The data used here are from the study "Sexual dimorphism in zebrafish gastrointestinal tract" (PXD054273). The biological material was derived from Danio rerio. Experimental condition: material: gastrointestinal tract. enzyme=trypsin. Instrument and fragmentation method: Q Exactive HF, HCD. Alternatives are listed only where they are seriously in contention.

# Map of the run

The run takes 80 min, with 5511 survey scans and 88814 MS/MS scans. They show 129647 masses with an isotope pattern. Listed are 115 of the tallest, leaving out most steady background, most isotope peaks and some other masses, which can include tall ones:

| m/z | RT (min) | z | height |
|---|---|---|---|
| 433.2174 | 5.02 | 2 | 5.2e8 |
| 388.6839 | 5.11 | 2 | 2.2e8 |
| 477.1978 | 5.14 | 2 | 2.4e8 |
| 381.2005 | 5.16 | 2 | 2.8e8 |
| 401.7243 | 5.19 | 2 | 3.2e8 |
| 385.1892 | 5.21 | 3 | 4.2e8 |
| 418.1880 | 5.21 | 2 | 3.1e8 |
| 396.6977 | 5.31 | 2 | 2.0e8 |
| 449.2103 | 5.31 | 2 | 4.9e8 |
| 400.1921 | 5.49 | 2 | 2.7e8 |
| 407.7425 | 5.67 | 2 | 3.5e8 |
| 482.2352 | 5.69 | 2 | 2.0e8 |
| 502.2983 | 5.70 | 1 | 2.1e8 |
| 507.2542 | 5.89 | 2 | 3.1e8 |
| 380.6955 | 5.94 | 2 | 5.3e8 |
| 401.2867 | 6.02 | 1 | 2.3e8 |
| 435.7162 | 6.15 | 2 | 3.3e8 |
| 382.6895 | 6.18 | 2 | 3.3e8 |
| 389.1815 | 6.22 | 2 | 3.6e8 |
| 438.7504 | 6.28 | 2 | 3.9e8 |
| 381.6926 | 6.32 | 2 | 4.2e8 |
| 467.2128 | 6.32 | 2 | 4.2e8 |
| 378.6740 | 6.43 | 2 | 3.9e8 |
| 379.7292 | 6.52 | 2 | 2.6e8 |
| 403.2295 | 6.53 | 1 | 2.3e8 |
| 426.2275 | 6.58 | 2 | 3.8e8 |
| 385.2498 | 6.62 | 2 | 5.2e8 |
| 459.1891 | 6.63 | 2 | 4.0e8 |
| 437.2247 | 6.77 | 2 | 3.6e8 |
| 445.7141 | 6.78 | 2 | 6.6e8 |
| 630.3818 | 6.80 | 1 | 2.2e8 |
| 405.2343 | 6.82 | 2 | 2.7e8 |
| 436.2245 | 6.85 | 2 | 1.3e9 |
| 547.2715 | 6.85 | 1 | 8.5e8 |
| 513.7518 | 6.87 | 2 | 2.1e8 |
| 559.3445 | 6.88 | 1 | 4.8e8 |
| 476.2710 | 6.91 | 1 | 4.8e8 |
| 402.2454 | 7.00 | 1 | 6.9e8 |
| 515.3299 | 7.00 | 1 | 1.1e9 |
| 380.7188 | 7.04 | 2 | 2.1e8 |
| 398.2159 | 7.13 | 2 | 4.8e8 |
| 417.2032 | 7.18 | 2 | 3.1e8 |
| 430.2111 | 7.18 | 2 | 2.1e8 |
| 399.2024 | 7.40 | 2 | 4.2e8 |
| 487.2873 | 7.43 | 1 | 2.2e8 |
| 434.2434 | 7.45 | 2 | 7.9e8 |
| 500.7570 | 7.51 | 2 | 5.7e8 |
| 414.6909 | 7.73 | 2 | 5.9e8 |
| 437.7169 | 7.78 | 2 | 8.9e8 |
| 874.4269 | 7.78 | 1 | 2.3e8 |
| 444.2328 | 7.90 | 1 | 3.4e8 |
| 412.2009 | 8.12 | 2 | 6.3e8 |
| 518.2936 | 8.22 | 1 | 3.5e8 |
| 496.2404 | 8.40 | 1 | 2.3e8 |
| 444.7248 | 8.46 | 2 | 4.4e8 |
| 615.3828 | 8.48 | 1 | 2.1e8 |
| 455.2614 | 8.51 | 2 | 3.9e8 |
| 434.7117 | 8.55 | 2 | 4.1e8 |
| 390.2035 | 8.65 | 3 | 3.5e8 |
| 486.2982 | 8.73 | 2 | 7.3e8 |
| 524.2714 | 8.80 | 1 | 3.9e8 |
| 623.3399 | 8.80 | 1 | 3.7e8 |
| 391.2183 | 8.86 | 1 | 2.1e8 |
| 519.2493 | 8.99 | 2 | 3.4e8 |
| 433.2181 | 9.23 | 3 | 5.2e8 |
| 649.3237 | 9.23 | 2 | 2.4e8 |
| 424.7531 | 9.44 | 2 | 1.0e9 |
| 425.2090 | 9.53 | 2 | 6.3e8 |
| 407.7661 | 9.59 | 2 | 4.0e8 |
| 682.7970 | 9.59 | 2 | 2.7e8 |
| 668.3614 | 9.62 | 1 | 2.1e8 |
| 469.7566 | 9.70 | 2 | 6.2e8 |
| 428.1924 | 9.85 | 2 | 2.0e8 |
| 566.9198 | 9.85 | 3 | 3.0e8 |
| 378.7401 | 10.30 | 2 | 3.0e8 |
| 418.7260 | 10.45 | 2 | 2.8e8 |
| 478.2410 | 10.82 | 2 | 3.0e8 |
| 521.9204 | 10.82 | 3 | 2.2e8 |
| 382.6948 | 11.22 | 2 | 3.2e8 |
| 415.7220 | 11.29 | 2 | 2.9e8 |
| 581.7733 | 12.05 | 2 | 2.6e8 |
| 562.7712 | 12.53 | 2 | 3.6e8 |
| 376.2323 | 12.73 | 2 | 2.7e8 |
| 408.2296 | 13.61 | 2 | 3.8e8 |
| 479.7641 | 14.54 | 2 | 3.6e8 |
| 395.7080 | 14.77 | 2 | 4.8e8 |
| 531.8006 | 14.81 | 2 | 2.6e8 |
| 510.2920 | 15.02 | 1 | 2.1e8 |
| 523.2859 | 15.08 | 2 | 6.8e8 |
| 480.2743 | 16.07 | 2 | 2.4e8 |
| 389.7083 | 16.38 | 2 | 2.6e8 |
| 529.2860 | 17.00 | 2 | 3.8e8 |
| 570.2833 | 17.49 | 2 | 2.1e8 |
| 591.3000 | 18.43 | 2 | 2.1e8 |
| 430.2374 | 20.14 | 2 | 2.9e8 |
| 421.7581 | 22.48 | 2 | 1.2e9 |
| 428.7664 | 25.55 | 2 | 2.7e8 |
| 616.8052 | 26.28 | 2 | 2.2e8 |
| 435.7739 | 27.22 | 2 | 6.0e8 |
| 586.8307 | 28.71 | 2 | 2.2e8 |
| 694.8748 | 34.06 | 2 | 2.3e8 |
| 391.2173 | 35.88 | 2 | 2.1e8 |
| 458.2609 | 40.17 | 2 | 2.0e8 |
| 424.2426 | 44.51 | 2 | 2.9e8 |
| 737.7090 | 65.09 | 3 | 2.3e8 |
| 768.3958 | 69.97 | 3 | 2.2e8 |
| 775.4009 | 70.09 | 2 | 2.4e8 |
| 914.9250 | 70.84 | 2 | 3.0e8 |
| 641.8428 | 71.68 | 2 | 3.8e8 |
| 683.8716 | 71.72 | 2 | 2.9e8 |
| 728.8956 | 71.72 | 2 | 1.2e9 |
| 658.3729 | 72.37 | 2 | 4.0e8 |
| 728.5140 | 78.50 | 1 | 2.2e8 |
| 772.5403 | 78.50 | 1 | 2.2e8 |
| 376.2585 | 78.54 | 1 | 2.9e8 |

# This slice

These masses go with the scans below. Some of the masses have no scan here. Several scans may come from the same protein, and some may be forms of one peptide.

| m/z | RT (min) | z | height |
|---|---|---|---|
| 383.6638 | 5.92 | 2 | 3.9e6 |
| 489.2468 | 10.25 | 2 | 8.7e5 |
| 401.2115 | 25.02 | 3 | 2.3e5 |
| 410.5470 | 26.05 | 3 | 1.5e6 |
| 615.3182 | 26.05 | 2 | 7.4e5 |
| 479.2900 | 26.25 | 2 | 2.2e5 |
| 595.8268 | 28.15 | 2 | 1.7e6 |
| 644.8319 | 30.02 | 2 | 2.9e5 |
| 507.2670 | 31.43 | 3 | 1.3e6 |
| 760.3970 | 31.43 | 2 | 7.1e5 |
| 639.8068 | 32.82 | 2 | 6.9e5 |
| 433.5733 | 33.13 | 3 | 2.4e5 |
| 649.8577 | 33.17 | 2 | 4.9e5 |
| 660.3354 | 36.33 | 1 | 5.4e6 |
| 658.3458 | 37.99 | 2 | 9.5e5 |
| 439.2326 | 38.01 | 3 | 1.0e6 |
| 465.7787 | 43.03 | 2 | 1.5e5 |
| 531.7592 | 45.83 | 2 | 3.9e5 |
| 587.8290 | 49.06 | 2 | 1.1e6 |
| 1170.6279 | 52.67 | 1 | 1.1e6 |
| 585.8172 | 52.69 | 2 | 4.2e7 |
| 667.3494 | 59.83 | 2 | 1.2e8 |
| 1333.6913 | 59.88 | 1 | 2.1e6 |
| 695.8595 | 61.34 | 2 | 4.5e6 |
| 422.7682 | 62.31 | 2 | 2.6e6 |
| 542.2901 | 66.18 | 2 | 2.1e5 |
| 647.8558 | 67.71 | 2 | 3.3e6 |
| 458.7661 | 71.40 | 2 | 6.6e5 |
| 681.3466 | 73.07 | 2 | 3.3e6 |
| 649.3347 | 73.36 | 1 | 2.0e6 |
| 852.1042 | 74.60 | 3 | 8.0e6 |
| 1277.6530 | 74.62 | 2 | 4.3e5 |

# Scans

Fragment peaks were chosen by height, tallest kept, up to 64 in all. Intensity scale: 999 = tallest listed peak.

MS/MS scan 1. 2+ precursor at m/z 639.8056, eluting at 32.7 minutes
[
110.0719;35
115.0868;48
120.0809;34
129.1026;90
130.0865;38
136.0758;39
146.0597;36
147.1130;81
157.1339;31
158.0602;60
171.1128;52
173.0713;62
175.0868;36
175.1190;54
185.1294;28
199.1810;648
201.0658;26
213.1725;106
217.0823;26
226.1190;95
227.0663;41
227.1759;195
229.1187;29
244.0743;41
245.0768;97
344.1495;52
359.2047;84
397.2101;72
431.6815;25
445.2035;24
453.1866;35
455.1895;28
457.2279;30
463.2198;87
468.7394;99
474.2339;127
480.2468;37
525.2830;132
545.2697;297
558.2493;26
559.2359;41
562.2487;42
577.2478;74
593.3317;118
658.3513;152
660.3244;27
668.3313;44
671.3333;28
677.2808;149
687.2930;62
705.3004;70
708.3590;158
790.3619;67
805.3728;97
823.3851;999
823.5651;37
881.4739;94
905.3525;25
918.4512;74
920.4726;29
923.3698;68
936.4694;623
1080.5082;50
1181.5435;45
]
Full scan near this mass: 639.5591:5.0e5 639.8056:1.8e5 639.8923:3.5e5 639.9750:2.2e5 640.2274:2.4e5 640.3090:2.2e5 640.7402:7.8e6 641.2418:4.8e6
Plausible peptides:
- PTC(cam)EETMLAVK (tentative, 55%)
Fragment annotation: 129.1026 -> y1-H2O, 130.0865 -> y1-NH3, 147.1130 -> y1, 171.1128 -> a2, 920.4726 -> y8, 1080.5082 -> y9, 1181.5435 -> y10

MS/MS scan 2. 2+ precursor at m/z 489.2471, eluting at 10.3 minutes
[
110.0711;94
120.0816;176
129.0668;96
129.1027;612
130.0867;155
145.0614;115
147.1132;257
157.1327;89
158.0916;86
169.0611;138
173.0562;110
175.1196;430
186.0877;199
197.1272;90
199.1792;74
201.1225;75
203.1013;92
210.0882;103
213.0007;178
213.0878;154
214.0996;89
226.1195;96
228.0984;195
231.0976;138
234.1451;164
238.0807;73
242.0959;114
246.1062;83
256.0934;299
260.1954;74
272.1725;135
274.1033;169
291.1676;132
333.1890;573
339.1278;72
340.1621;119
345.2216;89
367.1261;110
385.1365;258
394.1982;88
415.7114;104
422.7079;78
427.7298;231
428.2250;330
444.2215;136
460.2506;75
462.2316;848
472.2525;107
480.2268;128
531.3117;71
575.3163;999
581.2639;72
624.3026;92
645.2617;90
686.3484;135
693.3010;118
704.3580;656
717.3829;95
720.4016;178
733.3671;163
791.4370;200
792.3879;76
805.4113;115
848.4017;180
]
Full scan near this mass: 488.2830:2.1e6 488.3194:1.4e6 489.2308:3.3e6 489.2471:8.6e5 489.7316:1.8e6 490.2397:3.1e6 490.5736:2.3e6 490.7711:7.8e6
Plausible peptides:
- KDRDEWK at M+1 (fairly confident, 90%)
Fragment annotation: 129.1027 -> y1-H2O, 130.0867 -> y1-NH3, 147.1132 -> y1, 226.1195 -> b2-H2O, 333.1890 -> y2, 444.2215 -> y3-H2O, 462.2316 -> y3, 480.2268 -> parent-NH3^2, 733.3671 -> y5, 848.4017 -> y6

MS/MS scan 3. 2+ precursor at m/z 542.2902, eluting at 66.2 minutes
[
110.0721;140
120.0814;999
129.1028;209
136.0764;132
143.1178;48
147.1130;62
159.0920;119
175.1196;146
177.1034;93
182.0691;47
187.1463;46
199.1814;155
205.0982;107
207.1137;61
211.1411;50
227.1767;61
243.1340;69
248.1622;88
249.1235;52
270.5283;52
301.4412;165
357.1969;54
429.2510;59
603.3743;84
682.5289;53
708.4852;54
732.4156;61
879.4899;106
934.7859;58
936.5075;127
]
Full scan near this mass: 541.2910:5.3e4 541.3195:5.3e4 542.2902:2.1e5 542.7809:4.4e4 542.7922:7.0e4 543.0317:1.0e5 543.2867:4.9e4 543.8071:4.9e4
Plausible peptides:
- FGFEIIETK (confident, 99%)
Fragment annotation: 120.0814 -> immonium F, 129.1028 -> y1-H2O, 147.1130 -> y1, 177.1034 -> a2, 199.1814 -> int(II-CO), 205.0982 -> b2, 227.1767 -> int(II), 243.1340 -> int(EI), 248.1622 -> y2, 603.3743 -> y5, 732.4156 -> y6, 879.4899 -> y7, 936.5075 -> y8

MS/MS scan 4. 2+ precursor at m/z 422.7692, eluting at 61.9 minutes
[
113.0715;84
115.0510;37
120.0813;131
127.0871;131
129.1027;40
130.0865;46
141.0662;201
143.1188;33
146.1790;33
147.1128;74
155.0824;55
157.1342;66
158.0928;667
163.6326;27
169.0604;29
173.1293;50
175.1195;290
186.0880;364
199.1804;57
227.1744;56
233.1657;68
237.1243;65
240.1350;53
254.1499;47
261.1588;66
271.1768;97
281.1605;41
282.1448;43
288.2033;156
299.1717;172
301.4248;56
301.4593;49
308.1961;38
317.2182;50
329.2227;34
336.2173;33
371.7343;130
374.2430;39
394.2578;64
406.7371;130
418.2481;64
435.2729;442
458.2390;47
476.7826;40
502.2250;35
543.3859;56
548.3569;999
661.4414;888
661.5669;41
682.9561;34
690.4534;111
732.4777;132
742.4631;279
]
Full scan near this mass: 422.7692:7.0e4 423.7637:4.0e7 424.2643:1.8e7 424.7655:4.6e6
Plausible peptides: no reliable match
Several fragments fit a peptide of similar m/z: NALLFLR (2+, m/z 423.76): 175.1195 -> y1, 186.0880 -> b2, 288.2033 -> y2, 299.1717 -> b3, 435.2729 -> y3, 548.3569 -> y4, 661.4414 -> y5, 732.4777 -> y6

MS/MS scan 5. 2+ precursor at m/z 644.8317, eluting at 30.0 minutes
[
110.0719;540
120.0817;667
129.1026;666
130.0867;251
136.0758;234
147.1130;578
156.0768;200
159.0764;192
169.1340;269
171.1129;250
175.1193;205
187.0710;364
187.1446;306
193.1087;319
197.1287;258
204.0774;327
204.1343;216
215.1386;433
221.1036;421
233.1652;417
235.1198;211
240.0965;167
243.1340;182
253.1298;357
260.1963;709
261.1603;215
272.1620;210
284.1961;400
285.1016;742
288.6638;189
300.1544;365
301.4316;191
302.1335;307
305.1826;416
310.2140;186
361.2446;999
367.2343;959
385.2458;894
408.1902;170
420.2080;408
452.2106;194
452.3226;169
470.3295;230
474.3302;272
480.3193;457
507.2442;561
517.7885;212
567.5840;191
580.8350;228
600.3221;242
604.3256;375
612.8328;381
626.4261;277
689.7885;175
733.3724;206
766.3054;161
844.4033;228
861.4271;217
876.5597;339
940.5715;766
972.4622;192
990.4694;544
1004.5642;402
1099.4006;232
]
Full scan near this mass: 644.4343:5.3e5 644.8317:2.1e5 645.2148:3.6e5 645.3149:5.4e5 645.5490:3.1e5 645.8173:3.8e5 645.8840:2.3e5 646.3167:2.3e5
Plausible peptides: no confident match

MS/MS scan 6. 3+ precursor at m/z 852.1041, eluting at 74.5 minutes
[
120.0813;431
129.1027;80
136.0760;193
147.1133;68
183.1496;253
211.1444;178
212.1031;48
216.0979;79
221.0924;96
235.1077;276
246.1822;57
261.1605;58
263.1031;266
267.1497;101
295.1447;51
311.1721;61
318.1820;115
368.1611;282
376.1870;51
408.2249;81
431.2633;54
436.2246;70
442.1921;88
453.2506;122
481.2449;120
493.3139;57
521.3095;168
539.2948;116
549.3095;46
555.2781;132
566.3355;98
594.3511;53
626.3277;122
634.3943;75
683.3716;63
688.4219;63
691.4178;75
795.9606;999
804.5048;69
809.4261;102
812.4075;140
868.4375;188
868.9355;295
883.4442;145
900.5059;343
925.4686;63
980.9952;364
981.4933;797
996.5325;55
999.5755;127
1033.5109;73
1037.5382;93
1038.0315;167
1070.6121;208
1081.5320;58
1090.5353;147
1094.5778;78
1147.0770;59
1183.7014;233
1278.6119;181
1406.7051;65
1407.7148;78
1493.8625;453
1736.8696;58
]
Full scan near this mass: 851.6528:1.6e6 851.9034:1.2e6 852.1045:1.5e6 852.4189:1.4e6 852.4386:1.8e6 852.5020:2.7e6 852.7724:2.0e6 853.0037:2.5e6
Plausible peptides:
- YGFLLPESQIKPTC(cam)EETMLAVK (fairly confident, 90%)
Fragment annotation: 120.0813 -> immonium F, 129.1027 -> y1-H2O, 136.0760 -> immonium Y, 147.1133 -> y1, 221.0924 -> b2, 246.1822 -> y2, 368.1611 -> b3, 453.2506 -> a4, 481.2449 -> b4, 980.9952 -> y17^2, 981.4933 -> y17^2 M+1, 1037.5382 -> y18^2, 1038.0315 -> y18^2 M+1, 1278.6119 -> y11, 1406.7051 -> y12, 1407.7148 -> y12 M+1
Likely interfering peptide: LPPNVLAVPDLLESVK (2+, m/z 852.50): 211.1444 -> b2, 521.3095 -> b5, 634.3943 -> b6, 688.4219 -> y6, 804.5048 -> b8, 900.5059 -> y8, 999.5755 -> y9, 1070.6121 -> y10, 1183.7014 -> y11, 1493.8625 -> y14

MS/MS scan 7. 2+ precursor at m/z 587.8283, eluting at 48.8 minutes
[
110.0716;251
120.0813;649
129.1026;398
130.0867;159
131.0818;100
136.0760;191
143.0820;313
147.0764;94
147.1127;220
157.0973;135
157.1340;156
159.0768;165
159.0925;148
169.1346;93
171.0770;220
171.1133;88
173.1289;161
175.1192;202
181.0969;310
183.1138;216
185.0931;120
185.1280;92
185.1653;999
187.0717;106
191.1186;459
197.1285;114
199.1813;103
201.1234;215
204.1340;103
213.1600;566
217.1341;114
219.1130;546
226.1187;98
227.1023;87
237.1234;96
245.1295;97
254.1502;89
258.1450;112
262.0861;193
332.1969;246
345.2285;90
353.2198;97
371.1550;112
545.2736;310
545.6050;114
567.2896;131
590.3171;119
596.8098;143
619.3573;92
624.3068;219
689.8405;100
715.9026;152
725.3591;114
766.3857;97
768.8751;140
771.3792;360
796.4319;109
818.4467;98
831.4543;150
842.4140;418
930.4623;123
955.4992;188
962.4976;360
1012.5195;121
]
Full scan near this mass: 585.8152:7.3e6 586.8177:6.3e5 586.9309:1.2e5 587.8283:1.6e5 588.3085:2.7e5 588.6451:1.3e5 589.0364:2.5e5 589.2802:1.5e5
Plausible peptides:
- IVMGAITDAVGK (fairly confident, 90%)
Fragment annotation: 129.1026 -> y1-H2O, 130.0867 -> y1-NH3, 147.1127 -> y1, 185.1653 -> a2, 204.1340 -> y2, 213.1600 -> b2, 590.3171 -> y6, 831.4543 -> y9, 962.4976 -> y10

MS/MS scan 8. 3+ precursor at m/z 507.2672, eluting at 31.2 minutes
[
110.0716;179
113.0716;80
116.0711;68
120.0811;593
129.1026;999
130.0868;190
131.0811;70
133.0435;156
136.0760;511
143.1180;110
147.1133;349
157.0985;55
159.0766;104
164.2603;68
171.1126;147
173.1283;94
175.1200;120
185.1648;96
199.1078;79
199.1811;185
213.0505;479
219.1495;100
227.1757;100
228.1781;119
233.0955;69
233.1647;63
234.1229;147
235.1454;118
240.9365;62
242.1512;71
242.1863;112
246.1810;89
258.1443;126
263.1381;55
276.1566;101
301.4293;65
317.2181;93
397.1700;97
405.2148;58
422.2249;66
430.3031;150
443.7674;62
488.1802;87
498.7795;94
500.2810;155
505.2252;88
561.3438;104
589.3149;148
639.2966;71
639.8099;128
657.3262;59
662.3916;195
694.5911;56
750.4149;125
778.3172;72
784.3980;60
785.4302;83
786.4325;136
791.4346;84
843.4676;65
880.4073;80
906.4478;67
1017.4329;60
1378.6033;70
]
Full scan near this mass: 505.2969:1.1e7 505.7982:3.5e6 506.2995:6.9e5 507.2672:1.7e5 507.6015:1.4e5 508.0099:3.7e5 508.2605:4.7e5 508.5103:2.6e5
Plausible peptides:
- IKPTC(cam)EETMLAVK (confident, 99%)
Fragment annotation: 129.1026 -> y1-H2O, 130.0868 -> y1-NH3, 133.0435 -> immonium C(cam), 147.1133 -> y1, 242.1863 -> b2, 246.1810 -> y2, 317.2181 -> y3, 430.3031 -> y4, 561.3438 -> y5, 639.8099 -> y11^2, 662.3916 -> y6, 791.4346 -> y7

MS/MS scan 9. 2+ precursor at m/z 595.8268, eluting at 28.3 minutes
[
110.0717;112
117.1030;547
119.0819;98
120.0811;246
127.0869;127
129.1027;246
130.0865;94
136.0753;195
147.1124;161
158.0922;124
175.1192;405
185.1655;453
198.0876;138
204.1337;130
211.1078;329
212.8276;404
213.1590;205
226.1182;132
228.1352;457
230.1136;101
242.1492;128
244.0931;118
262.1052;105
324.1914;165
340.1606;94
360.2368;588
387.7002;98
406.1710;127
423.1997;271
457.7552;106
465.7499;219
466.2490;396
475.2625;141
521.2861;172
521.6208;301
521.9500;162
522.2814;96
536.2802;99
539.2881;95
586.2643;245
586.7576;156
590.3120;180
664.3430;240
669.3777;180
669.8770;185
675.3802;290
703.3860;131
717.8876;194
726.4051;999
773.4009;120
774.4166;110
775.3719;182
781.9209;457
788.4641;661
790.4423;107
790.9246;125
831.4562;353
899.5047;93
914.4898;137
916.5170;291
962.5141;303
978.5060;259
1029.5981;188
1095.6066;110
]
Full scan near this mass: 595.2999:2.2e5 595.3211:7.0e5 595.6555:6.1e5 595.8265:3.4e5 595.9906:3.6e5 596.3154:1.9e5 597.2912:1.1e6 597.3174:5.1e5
Relative to scan 7, this peptide measures about 16.00 Da heavier. Shared peaks include that scan's b2, y1, y2, y6 and y9.
Plausible peptides:
- IVM(ox)GAITDAVGK (fairly confident, 90%)
Fragment annotation: 129.1027 -> y1-H2O, 130.0865 -> y1-NH3, 147.1124 -> y1, 185.1655 -> a2, 204.1337 -> y2, 213.1590 -> b2, 539.2881 -> y11^2, 590.3120 -> y6, 831.4562 -> y9, 914.4898 -> y10-CH4SO

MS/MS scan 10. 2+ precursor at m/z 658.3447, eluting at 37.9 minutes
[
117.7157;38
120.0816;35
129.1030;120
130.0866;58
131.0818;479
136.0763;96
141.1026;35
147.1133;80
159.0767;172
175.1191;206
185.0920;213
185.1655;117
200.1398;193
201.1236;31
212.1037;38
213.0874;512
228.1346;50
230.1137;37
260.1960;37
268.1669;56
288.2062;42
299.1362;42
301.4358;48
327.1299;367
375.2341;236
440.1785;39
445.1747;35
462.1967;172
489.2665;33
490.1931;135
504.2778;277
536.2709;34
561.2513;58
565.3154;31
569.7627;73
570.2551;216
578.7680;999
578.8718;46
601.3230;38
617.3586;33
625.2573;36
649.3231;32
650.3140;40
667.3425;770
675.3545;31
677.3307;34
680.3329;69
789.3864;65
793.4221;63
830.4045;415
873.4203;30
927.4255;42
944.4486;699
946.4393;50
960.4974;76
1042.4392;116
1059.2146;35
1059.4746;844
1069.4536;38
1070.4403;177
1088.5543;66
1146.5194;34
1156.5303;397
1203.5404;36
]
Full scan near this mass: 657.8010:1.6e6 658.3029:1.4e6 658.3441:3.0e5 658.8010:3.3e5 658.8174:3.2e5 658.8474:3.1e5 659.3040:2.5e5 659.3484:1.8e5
Plausible peptides:
- NLQDDLKDNIK (fairly confident, 90%)
Fragment annotation: 129.1030 -> y1-H2O, 130.0866 -> y1-NH3, 147.1133 -> y1, 200.1398 -> a2, 228.1346 -> b2, 260.1960 -> y2, 489.2665 -> y4, 536.2709 -> y9-NH3^2, 601.3230 -> y10^2, 617.3586 -> y5, 960.4974 -> y8, 1088.5543 -> y9

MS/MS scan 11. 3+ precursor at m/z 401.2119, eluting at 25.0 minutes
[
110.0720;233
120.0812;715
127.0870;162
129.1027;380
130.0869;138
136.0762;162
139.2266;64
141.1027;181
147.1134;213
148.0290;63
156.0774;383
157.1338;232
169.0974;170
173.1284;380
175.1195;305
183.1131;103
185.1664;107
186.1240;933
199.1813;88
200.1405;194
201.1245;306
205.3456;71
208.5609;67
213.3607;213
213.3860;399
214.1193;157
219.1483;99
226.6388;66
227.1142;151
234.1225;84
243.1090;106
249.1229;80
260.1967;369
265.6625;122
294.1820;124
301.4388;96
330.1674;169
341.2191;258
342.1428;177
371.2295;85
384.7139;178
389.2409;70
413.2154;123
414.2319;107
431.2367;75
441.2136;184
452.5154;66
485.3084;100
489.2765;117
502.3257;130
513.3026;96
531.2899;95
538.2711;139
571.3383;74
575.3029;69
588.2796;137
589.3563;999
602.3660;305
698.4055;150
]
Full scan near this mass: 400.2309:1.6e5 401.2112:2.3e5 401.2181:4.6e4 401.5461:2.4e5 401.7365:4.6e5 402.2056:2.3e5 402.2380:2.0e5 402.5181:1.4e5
Plausible peptides:
- KVGEVTFVDAH (confident, 98%)
Fragment annotation: 110.0720 -> immonium H, 120.0812 -> immonium F, 156.0774 -> y1, 227.1142 -> y2, 342.1428 -> y3, 414.2319 -> b4, 441.2136 -> y4, 485.3084 -> a5, 513.3026 -> b5, 588.2796 -> y5

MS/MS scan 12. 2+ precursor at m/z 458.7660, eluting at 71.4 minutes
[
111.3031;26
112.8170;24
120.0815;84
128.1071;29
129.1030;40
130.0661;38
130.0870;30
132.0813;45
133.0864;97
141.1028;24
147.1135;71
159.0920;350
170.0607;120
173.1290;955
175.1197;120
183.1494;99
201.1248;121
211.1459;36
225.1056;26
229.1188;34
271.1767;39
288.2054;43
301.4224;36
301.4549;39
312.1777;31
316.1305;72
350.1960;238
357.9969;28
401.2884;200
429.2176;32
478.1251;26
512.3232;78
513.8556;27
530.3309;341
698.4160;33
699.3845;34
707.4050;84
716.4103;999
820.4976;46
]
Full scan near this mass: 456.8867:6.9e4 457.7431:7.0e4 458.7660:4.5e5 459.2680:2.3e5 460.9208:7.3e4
Plausible peptides:
- SLWELIR (fairly confident, 95%)
Fragment annotation: 159.0920 -> immonium W, 173.1290 -> a2, 175.1197 -> y1, 201.1248 -> b2, 271.1767 -> y2-NH3, 288.2054 -> y2, 316.1305 -> int(WE), 350.1960 -> y5-NH3^2, 401.2884 -> y3, 429.2176 -> int(LWE), 512.3232 -> y4-H2O, 530.3309 -> y4, 699.3845 -> y5-NH3, 716.4103 -> y5

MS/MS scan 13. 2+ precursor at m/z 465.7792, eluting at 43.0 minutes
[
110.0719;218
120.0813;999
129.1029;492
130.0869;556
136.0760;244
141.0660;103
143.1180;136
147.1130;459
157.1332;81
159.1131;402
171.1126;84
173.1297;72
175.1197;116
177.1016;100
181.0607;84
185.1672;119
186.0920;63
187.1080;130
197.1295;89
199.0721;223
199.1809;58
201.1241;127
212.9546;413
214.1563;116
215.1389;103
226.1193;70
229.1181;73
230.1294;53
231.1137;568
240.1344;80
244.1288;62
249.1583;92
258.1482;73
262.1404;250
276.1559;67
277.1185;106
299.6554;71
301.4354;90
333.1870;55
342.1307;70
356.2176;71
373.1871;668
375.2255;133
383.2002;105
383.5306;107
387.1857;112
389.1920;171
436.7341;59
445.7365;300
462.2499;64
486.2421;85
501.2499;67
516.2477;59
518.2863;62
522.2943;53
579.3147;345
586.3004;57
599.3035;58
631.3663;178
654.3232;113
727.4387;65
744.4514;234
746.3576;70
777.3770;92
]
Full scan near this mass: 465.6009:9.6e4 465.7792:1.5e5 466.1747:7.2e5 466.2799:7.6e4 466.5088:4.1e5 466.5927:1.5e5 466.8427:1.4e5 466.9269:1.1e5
Plausible peptides:
- SVILELEK (fairly confident, 95%)
Fragment annotation: 129.1029 -> y1-H2O, 130.0869 -> y1-NH3, 147.1130 -> y1, 159.1131 -> a2, 187.1080 -> b2, 258.1482 -> y2-H2O, 276.1559 -> y2, 356.2176 -> int(ILE), 518.2863 -> y4, 631.3663 -> y5, 744.4514 -> y6

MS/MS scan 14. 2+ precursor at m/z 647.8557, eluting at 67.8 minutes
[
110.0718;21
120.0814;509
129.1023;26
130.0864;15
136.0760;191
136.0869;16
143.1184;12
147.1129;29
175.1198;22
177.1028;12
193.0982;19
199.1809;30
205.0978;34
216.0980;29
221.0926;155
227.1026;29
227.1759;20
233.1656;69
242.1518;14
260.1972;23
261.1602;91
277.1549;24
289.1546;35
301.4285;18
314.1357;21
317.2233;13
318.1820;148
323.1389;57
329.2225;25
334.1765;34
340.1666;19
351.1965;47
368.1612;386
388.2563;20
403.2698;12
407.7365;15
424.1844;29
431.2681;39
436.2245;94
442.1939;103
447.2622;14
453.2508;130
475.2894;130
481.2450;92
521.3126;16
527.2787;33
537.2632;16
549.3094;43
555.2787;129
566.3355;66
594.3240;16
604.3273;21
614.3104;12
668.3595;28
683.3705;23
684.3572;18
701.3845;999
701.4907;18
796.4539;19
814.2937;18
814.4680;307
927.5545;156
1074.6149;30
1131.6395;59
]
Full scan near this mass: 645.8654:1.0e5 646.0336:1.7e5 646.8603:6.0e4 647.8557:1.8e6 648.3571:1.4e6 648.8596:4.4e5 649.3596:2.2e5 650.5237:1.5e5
Compared with scan 6, this peptide measures about 1259.59 Da lighter. Shared peaks include scan 6's b2, b3, b4 and y1. Moved by the same mass, divided by the ion's charge: scan 6's y17^2 to 351.1965 (y6^2 here), y18^2 to 407.7365 (y7^2 here).
Plausible peptides:
- YGFLLPESQIK (confident, 99%)
Fragment annotation: 120.0814 -> immonium F, 129.1023 -> y1-H2O, 130.0864 -> y1-NH3, 136.0760 -> immonium Y, 147.1129 -> y1, 177.1028 -> int(GF-CO), 193.0982 -> a2, 199.1809 -> int(LL-CO), 205.0978 -> int(GF), 216.0980 -> int(SQ), 221.0926 -> b2, 227.1026 -> int(PE), 227.1759 -> int(LL), 233.1656 -> int(FL-CO), 242.1518 -> int(QI), 260.1972 -> y2, 261.1602 -> int(FL), 314.1357 -> int(PES), 318.1820 -> int(GFL), 340.1666 -> a3, 351.1965 -> y6^2, 368.1612 -> b3, 388.2563 -> y3, 407.7365 -> y7^2, 431.2681 -> int(GFLL), 442.1939 -> int(PESQ), 453.2508 -> a4, 475.2894 -> y4, 481.2450 -> b4, 555.2787 -> int(PESQI), 566.3355 -> a5, 594.3240 -> b5, 604.3273 -> y5, 683.3705 -> y6-H2O, 684.3572 -> y6-NH3, 701.3845 -> y6, 796.4539 -> y7-H2O, 814.4680 -> y7, 927.5545 -> y8, 1074.6149 -> y9, 1131.6395 -> y10

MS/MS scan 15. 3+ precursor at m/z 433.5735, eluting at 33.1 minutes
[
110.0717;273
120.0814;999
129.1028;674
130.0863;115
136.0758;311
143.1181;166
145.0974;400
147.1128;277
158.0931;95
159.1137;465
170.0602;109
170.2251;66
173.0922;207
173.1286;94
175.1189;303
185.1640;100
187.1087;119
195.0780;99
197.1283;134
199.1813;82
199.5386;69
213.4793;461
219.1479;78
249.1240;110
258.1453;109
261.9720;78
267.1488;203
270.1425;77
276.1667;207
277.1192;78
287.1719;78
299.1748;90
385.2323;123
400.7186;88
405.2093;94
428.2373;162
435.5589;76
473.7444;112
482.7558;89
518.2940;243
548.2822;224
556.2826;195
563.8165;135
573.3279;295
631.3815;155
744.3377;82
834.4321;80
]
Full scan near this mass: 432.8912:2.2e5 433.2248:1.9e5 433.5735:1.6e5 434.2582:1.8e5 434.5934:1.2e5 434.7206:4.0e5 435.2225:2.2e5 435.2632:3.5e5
Plausible peptides:
- TATGLSHIIETR (confident, 99%)
Fragment annotation: 110.0717 -> immonium H, 145.0974 -> a2, 158.0931 -> y1-NH3, 173.0922 -> b2, 175.1189 -> y1, 258.1453 -> int(GLS), 276.1667 -> y2, 405.2093 -> y3, 428.2373 -> y7^2, 518.2940 -> y4, 563.8165 -> y10^2, 631.3815 -> y5

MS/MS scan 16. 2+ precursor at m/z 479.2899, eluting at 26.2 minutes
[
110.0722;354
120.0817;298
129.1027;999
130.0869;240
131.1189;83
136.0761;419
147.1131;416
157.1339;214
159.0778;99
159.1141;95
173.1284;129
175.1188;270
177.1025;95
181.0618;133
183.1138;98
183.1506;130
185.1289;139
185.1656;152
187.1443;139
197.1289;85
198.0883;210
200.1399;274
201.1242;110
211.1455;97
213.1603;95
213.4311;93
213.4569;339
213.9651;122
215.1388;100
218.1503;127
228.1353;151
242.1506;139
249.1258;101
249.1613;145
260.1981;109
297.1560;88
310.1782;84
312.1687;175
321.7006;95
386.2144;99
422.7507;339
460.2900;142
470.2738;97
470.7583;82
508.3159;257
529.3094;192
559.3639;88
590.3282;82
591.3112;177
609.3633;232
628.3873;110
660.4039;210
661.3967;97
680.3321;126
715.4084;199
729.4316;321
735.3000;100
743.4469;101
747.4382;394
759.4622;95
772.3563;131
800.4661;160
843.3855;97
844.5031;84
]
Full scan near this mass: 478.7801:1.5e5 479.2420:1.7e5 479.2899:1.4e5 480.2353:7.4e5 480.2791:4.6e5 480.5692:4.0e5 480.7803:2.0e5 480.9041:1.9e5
Plausible peptides:
- LPSTVSVVR (confident, 99%)
Fragment annotation: 175.1188 -> y1, 183.1506 -> a2, 211.1455 -> b2, 321.7006 -> y6-H2O^2, 422.7507 -> y8^2, 460.2900 -> y4, 559.3639 -> y5, 660.4039 -> y6, 729.4316 -> y7-H2O, 747.4382 -> y7, 844.5031 -> y8

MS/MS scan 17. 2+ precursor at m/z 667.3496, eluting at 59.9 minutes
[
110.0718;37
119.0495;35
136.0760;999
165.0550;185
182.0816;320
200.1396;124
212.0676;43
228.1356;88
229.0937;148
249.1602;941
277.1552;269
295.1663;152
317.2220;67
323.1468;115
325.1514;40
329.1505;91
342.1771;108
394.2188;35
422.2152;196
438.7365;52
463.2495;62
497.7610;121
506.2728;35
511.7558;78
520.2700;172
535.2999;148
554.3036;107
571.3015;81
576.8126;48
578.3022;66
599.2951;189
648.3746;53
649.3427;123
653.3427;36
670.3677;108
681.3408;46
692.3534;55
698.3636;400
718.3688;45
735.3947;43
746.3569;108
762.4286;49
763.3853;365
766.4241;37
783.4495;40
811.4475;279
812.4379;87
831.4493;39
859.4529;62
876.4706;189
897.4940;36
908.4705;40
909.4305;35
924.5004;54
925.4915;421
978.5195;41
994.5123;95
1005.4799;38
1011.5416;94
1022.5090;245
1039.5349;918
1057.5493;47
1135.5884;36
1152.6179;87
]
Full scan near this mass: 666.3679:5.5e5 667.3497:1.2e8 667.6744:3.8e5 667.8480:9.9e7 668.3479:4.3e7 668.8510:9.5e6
Plausible peptides:
- YIANHVLNNLY (confident, 99%)
Fragment annotation: 110.0718 -> immonium H, 136.0760 -> immonium Y, 182.0816 -> y1, 200.1396 -> int(LN-CO), 228.1356 -> int(LN), 229.0937 -> int(NN), 249.1602 -> a2, 277.1552 -> b2, 295.1663 -> y2, 323.1468 -> int(ANH), 342.1771 -> int(LNN), 422.2152 -> int(ANHV), 463.2495 -> b8^2, 511.7558 -> b9-NH3^2, 520.2700 -> b9^2, 571.3015 -> a5, 576.8126 -> b10^2, 599.2951 -> b5, 670.3677 -> a6, 681.3408 -> b6-NH3, 698.3636 -> b6, 783.4495 -> a7, 811.4475 -> b7, 897.4940 -> a8, 908.4705 -> b8-NH3, 925.4915 -> b8, 1011.5416 -> a9, 1022.5090 -> b9-NH3, 1039.5349 -> b9, 1057.5493 -> y9, 1135.5884 -> b10-NH3, 1152.6179 -> b10

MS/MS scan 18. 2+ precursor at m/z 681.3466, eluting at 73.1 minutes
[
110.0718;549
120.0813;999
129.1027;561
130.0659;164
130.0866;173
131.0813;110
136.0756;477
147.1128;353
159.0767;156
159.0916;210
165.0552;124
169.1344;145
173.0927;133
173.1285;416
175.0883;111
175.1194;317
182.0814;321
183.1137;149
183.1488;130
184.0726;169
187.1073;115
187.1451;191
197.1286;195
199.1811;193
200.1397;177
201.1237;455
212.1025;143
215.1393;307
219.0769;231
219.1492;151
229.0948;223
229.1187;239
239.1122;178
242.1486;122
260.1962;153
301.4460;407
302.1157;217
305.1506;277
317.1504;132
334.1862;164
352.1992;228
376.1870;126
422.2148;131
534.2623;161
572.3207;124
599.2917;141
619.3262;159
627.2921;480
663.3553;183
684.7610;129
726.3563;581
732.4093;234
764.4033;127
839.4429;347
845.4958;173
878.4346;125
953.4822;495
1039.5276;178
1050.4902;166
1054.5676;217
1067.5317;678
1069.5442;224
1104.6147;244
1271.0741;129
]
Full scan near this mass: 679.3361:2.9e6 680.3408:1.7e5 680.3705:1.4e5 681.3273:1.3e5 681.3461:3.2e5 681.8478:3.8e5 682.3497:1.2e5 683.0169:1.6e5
Compared with scan 17, this peptide measures about 27.99 Da heavier. Shared peaks include scan 17's y1. Moved by the same mass: that scan's b2 to 305.1506, b5 to 627.2921, b6 to 726.3563, b7 to 839.4429, b8 to 953.4822.
Plausible peptides:
- (fo)-YIANHVLNNLY (fairly confident, 90%)
Fragment annotation: 110.0718 -> immonium H, 136.0756 -> immonium Y, 182.0814 -> y1, 305.1506 -> b2, 376.1870 -> b3, 422.2148 -> int(ANHV), 534.2623 -> b9^2, 599.2917 -> a5, 627.2921 -> b5, 726.3563 -> b6, 839.4429 -> b7, 953.4822 -> b8, 1039.5276 -> a9, 1050.4902 -> b9-NH3, 1067.5317 -> b9

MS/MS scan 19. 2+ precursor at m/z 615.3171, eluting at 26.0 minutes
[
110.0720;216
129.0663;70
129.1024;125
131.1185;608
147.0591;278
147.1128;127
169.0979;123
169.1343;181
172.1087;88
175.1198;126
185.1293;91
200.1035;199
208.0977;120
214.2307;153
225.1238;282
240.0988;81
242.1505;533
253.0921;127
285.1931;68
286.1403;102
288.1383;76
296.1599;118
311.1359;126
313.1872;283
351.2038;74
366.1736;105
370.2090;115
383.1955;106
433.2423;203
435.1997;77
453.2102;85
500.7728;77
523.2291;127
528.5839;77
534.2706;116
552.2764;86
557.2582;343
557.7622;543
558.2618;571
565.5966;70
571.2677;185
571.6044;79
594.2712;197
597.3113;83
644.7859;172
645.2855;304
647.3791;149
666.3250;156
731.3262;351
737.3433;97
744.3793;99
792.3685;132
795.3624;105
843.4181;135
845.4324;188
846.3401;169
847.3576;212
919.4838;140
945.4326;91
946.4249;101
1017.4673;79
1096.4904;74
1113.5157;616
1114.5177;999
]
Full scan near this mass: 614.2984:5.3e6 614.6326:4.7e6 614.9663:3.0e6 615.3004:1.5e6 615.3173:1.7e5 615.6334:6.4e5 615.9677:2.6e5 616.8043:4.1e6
Plausible peptides:
- VGEVTFVDAHR (fairly confident, 90%)
Fragment annotation: 110.0720 -> immonium H, 129.1024 -> a2, 175.1198 -> y1, 286.1403 -> b3, 597.3113 -> y5, 744.3793 -> y6, 845.4324 -> y7
Likely interfering peptide: HDLSVNEEGSQTISAQK (3+, m/z 614.97): 147.1128 -> y1, 253.0921 -> b2, 433.2423 -> y4, 453.2102 -> b4, 552.2764 -> b5, 666.3250 -> b6, 795.3624 -> b7, 919.4838 -> y9

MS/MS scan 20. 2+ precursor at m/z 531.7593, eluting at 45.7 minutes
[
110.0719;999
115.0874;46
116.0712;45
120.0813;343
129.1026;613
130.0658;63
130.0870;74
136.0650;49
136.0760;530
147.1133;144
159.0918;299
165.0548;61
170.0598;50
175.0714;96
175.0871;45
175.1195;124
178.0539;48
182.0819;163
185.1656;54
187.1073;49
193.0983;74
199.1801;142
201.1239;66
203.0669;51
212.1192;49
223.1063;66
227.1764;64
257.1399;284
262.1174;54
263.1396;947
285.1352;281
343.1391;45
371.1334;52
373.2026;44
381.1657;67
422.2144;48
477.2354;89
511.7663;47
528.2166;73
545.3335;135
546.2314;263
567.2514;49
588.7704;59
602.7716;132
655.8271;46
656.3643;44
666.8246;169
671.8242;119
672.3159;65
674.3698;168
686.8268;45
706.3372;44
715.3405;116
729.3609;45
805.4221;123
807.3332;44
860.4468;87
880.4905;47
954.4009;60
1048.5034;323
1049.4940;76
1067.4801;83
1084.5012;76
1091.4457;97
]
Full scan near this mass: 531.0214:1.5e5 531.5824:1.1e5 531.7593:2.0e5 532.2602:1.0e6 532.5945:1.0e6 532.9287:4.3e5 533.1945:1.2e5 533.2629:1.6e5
Plausible peptides:
- DSWEGIVEK (fairly confident, 85%)
Fragment annotation: 129.1026 -> y1-H2O, 130.0870 -> y1-NH3, 147.1133 -> y1, 159.0918 -> immonium W, 175.0714 -> a2, 203.0669 -> b2, 371.1334 -> b3-H2O, 422.2144 -> y7-NH3^2, 545.3335 -> y5, 656.3643 -> y6-H2O, 674.3698 -> y6, 860.4468 -> y7

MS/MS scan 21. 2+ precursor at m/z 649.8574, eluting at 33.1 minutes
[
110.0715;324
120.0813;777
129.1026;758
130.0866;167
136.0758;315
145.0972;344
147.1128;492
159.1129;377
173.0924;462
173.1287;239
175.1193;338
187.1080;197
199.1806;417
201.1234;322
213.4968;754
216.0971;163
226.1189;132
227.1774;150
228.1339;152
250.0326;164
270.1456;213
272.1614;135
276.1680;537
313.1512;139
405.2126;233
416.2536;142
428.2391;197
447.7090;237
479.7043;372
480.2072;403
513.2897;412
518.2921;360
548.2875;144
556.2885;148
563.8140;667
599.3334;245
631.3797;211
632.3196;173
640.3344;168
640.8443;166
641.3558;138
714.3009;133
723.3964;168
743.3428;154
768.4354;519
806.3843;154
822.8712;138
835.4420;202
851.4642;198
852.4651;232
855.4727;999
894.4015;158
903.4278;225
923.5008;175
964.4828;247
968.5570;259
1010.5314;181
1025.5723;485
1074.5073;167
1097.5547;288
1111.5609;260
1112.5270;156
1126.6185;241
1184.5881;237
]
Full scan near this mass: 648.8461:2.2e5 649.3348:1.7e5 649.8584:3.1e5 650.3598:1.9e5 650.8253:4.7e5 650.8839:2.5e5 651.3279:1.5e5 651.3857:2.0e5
The same neutral mass as scan 15, in a different charge state and at about the same time. The peaks in common include scan 15's b2, y1, y2, y3, y4, y5, y7^2 and y10^2.
Plausible peptides:
- TATGLSHIIETR (confident, 99%)
Fragment annotation: 110.0715 -> immonium H, 145.0972 -> a2, 173.0924 -> b2, 175.1193 -> y1, 272.1614 -> int(TGL), 276.1680 -> y2, 313.1512 -> b4-H2O, 405.2126 -> y3, 428.2391 -> y7^2, 513.2897 -> y9^2, 518.2921 -> y4, 563.8140 -> y10^2, 599.3334 -> y11^2, 631.3797 -> y5, 640.8443 -> parent-H2O^2, 641.3558 -> parent-NH3^2, 768.4354 -> y6, 855.4727 -> y7, 968.5570 -> y8, 1025.5723 -> y9, 1126.6185 -> y10

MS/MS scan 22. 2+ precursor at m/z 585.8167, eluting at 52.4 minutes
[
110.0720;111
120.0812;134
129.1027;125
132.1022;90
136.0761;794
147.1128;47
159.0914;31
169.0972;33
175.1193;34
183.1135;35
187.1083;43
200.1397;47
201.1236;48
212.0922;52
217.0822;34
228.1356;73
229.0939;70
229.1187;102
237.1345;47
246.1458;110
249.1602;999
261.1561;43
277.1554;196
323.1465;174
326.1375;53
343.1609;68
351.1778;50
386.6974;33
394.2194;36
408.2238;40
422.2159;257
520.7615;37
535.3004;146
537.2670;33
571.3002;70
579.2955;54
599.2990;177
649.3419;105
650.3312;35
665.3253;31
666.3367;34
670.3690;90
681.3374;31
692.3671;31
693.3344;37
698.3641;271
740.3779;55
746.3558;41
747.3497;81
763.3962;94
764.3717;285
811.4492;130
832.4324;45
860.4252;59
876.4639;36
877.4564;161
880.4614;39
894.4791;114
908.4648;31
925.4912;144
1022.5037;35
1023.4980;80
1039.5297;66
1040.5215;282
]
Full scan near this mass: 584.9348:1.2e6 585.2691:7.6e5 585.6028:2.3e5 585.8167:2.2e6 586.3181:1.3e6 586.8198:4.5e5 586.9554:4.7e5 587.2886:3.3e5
Against scan 17, the neutral mass is about 163.07 Da lighter. The peaks in common include scan 17's b2, b5, b6, b7, b8 and b9. Moved by the same mass: scan 17's y2 to 132.1022 (y1 here), y9 to 894.4791 (y8 here).
Plausible peptides:
- YIANHVLNNL (confident, 99%)
Fragment annotation: 110.0720 -> immonium H, 132.1022 -> y1, 136.0761 -> immonium Y, 228.1356 -> y2-H2O, 229.0939 -> int(NN), 229.1187 -> y2-NH3, 237.1345 -> int(HV), 246.1458 -> y2, 249.1602 -> a2, 277.1554 -> b2, 323.1465 -> int(ANH), 343.1609 -> y3-NH3, 351.1778 -> int(NHV), 422.2159 -> int(ANHV), 571.3002 -> a5, 599.2990 -> b5, 670.3690 -> a6, 681.3374 -> b6-NH3, 698.3641 -> b6, 811.4492 -> b7, 877.4564 -> y8-NH3, 894.4791 -> y8, 908.4648 -> b8-NH3, 925.4912 -> b8, 1022.5037 -> b9-NH3, 1039.5297 -> b9

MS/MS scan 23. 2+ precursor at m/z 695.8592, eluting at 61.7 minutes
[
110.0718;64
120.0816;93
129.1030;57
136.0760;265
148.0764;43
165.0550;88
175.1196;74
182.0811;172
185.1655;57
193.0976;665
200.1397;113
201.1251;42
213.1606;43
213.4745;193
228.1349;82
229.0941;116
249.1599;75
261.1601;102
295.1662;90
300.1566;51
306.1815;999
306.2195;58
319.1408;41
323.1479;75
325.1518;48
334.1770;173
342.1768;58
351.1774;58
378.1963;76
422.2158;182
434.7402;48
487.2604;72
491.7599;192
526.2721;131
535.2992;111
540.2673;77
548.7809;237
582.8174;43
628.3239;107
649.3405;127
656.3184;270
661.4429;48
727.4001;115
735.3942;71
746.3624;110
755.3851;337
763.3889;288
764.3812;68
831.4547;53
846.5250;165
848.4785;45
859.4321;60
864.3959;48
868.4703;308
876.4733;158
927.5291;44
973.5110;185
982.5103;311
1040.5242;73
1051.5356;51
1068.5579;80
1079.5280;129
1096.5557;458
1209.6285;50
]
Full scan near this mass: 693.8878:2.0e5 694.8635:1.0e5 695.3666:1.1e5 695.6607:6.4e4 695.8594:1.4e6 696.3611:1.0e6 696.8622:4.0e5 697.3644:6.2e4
Plausible peptides:
- (cam)-YIANHVLNNLY (doubtful, 35%)
Fragment annotation: 110.0718 -> immonium H, 136.0760 -> immonium Y, 182.0811 -> y1, 185.1655 -> int(VL-CO), 193.0976 -> a1, 200.1397 -> int(LN-CO), 213.1606 -> int(VL), 228.1349 -> int(LN), 229.0941 -> int(NN), 295.1662 -> y2, 306.1815 -> a2, 323.1479 -> int(ANH), 334.1770 -> b2, 342.1768 -> int(LNN), 351.1774 -> int(NHV), 378.1963 -> b6^2, 422.2158 -> int(ANHV), 434.7402 -> b7^2, 491.7599 -> b8^2, 540.2673 -> b9-NH3^2, 548.7809 -> b9^2, 628.3239 -> a5, 656.3184 -> b5, 755.3851 -> b6, 868.4703 -> b7, 982.5103 -> b8, 1040.5242 -> y9-NH3, 1068.5579 -> a9, 1079.5280 -> b9-NH3, 1096.5557 -> b9

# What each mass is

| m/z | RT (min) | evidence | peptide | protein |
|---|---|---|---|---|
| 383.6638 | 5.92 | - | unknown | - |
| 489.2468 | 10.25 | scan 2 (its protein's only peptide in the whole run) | KDRDEWK at M+1 | evplb (rests on one peptide) |
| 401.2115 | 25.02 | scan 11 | KVGEVTFVDAH | srsf5a |
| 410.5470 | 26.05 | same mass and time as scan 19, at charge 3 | VGEVTFVDAHR | srsf5a |
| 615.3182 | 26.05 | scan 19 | VGEVTFVDAHR | srsf5a |
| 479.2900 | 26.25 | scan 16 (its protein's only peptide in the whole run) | LPSTVSVVR | icam3 (rests on one peptide) |
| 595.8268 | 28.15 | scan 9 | IVM(ox)GAITDAVGK | hbaa2 (or a close relative) |
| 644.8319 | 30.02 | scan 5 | unknown | - |
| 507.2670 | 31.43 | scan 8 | IKPTC(cam)EETMLAVK | cpb1 |
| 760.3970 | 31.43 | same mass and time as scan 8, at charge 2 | IKPTC(cam)EETMLAVK | cpb1 |
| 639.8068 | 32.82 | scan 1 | PTC(cam)EETMLAVK (uncertain) | cpb1, if the peptide is right |
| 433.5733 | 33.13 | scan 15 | TATGLSHIIETR | vps13c |
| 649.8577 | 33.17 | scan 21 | TATGLSHIIETR | vps13c |
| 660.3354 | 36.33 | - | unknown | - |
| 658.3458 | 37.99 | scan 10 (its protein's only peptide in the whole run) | NLQDDLKDNIK | tmem181 (rests on one peptide) |
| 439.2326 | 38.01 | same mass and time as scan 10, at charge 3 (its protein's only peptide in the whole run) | NLQDDLKDNIK | tmem181 (rests on one peptide) |
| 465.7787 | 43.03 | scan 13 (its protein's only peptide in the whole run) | SVILELEK | evplb (rests on one peptide) |
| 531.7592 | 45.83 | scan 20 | DSWEGIVEK | vps13c |
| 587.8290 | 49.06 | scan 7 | IVMGAITDAVGK | hbaa2 (or a close relative) |
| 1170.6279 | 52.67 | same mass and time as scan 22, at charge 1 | YIANHVLNNL | cpb1 |
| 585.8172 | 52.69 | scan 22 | YIANHVLNNL | cpb1 |
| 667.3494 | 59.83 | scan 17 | YIANHVLNNLY | cpb1 |
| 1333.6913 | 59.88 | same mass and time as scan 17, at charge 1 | YIANHVLNNLY | cpb1 |
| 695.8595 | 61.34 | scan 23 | (cam)-YIANHVLNNLY (only a guess) | cpb1, if the peptide is right |
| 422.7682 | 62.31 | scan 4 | unknown | - |
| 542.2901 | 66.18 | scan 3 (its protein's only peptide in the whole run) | FGFEIIETK | naa50 (rests on one peptide) |
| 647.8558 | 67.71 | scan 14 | YGFLLPESQIK | cpb1 |
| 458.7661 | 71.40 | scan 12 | SLWELIR | wu:fb24e01 |
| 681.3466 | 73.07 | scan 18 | (fo)-YIANHVLNNLY | cpb1 |
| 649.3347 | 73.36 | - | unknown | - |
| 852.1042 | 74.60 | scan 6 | YGFLLPESQIKPTC(cam)EETMLAVK | cpb1 |
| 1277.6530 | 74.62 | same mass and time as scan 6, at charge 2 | YGFLLPESQIKPTC(cam)EETMLAVK | cpb1 |

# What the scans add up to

- Scans 2 and 13: 2 peptides of Envoplakin (evplb, A0AC58J0P1). These scans cover residues 1267-1273 and 1385-1392 of its 2010 residues.
- Scans 6, 8, 14, 17, 18 and 22: 5 peptides of Carboxypeptidase B (cpb1, F1QJN9). These scans cover residues 384-416 of its 416 residues. Scans 1 and 23 may belong here too.
- Scans 11 and 19: 2 peptides of Serine/arginine-rich splicing factor 5 (srsf5a, Q6TGT9). These scans cover residues 135-146 of its 259 residues.
- Scans 15, 20 and 21: 2 peptides of Intermembrane lipid transfer protein VPS13C isoform X1 (vps13c, A0A8M9P9K9). These scans cover residues 270-278 and 676-687 of its 3755 residues.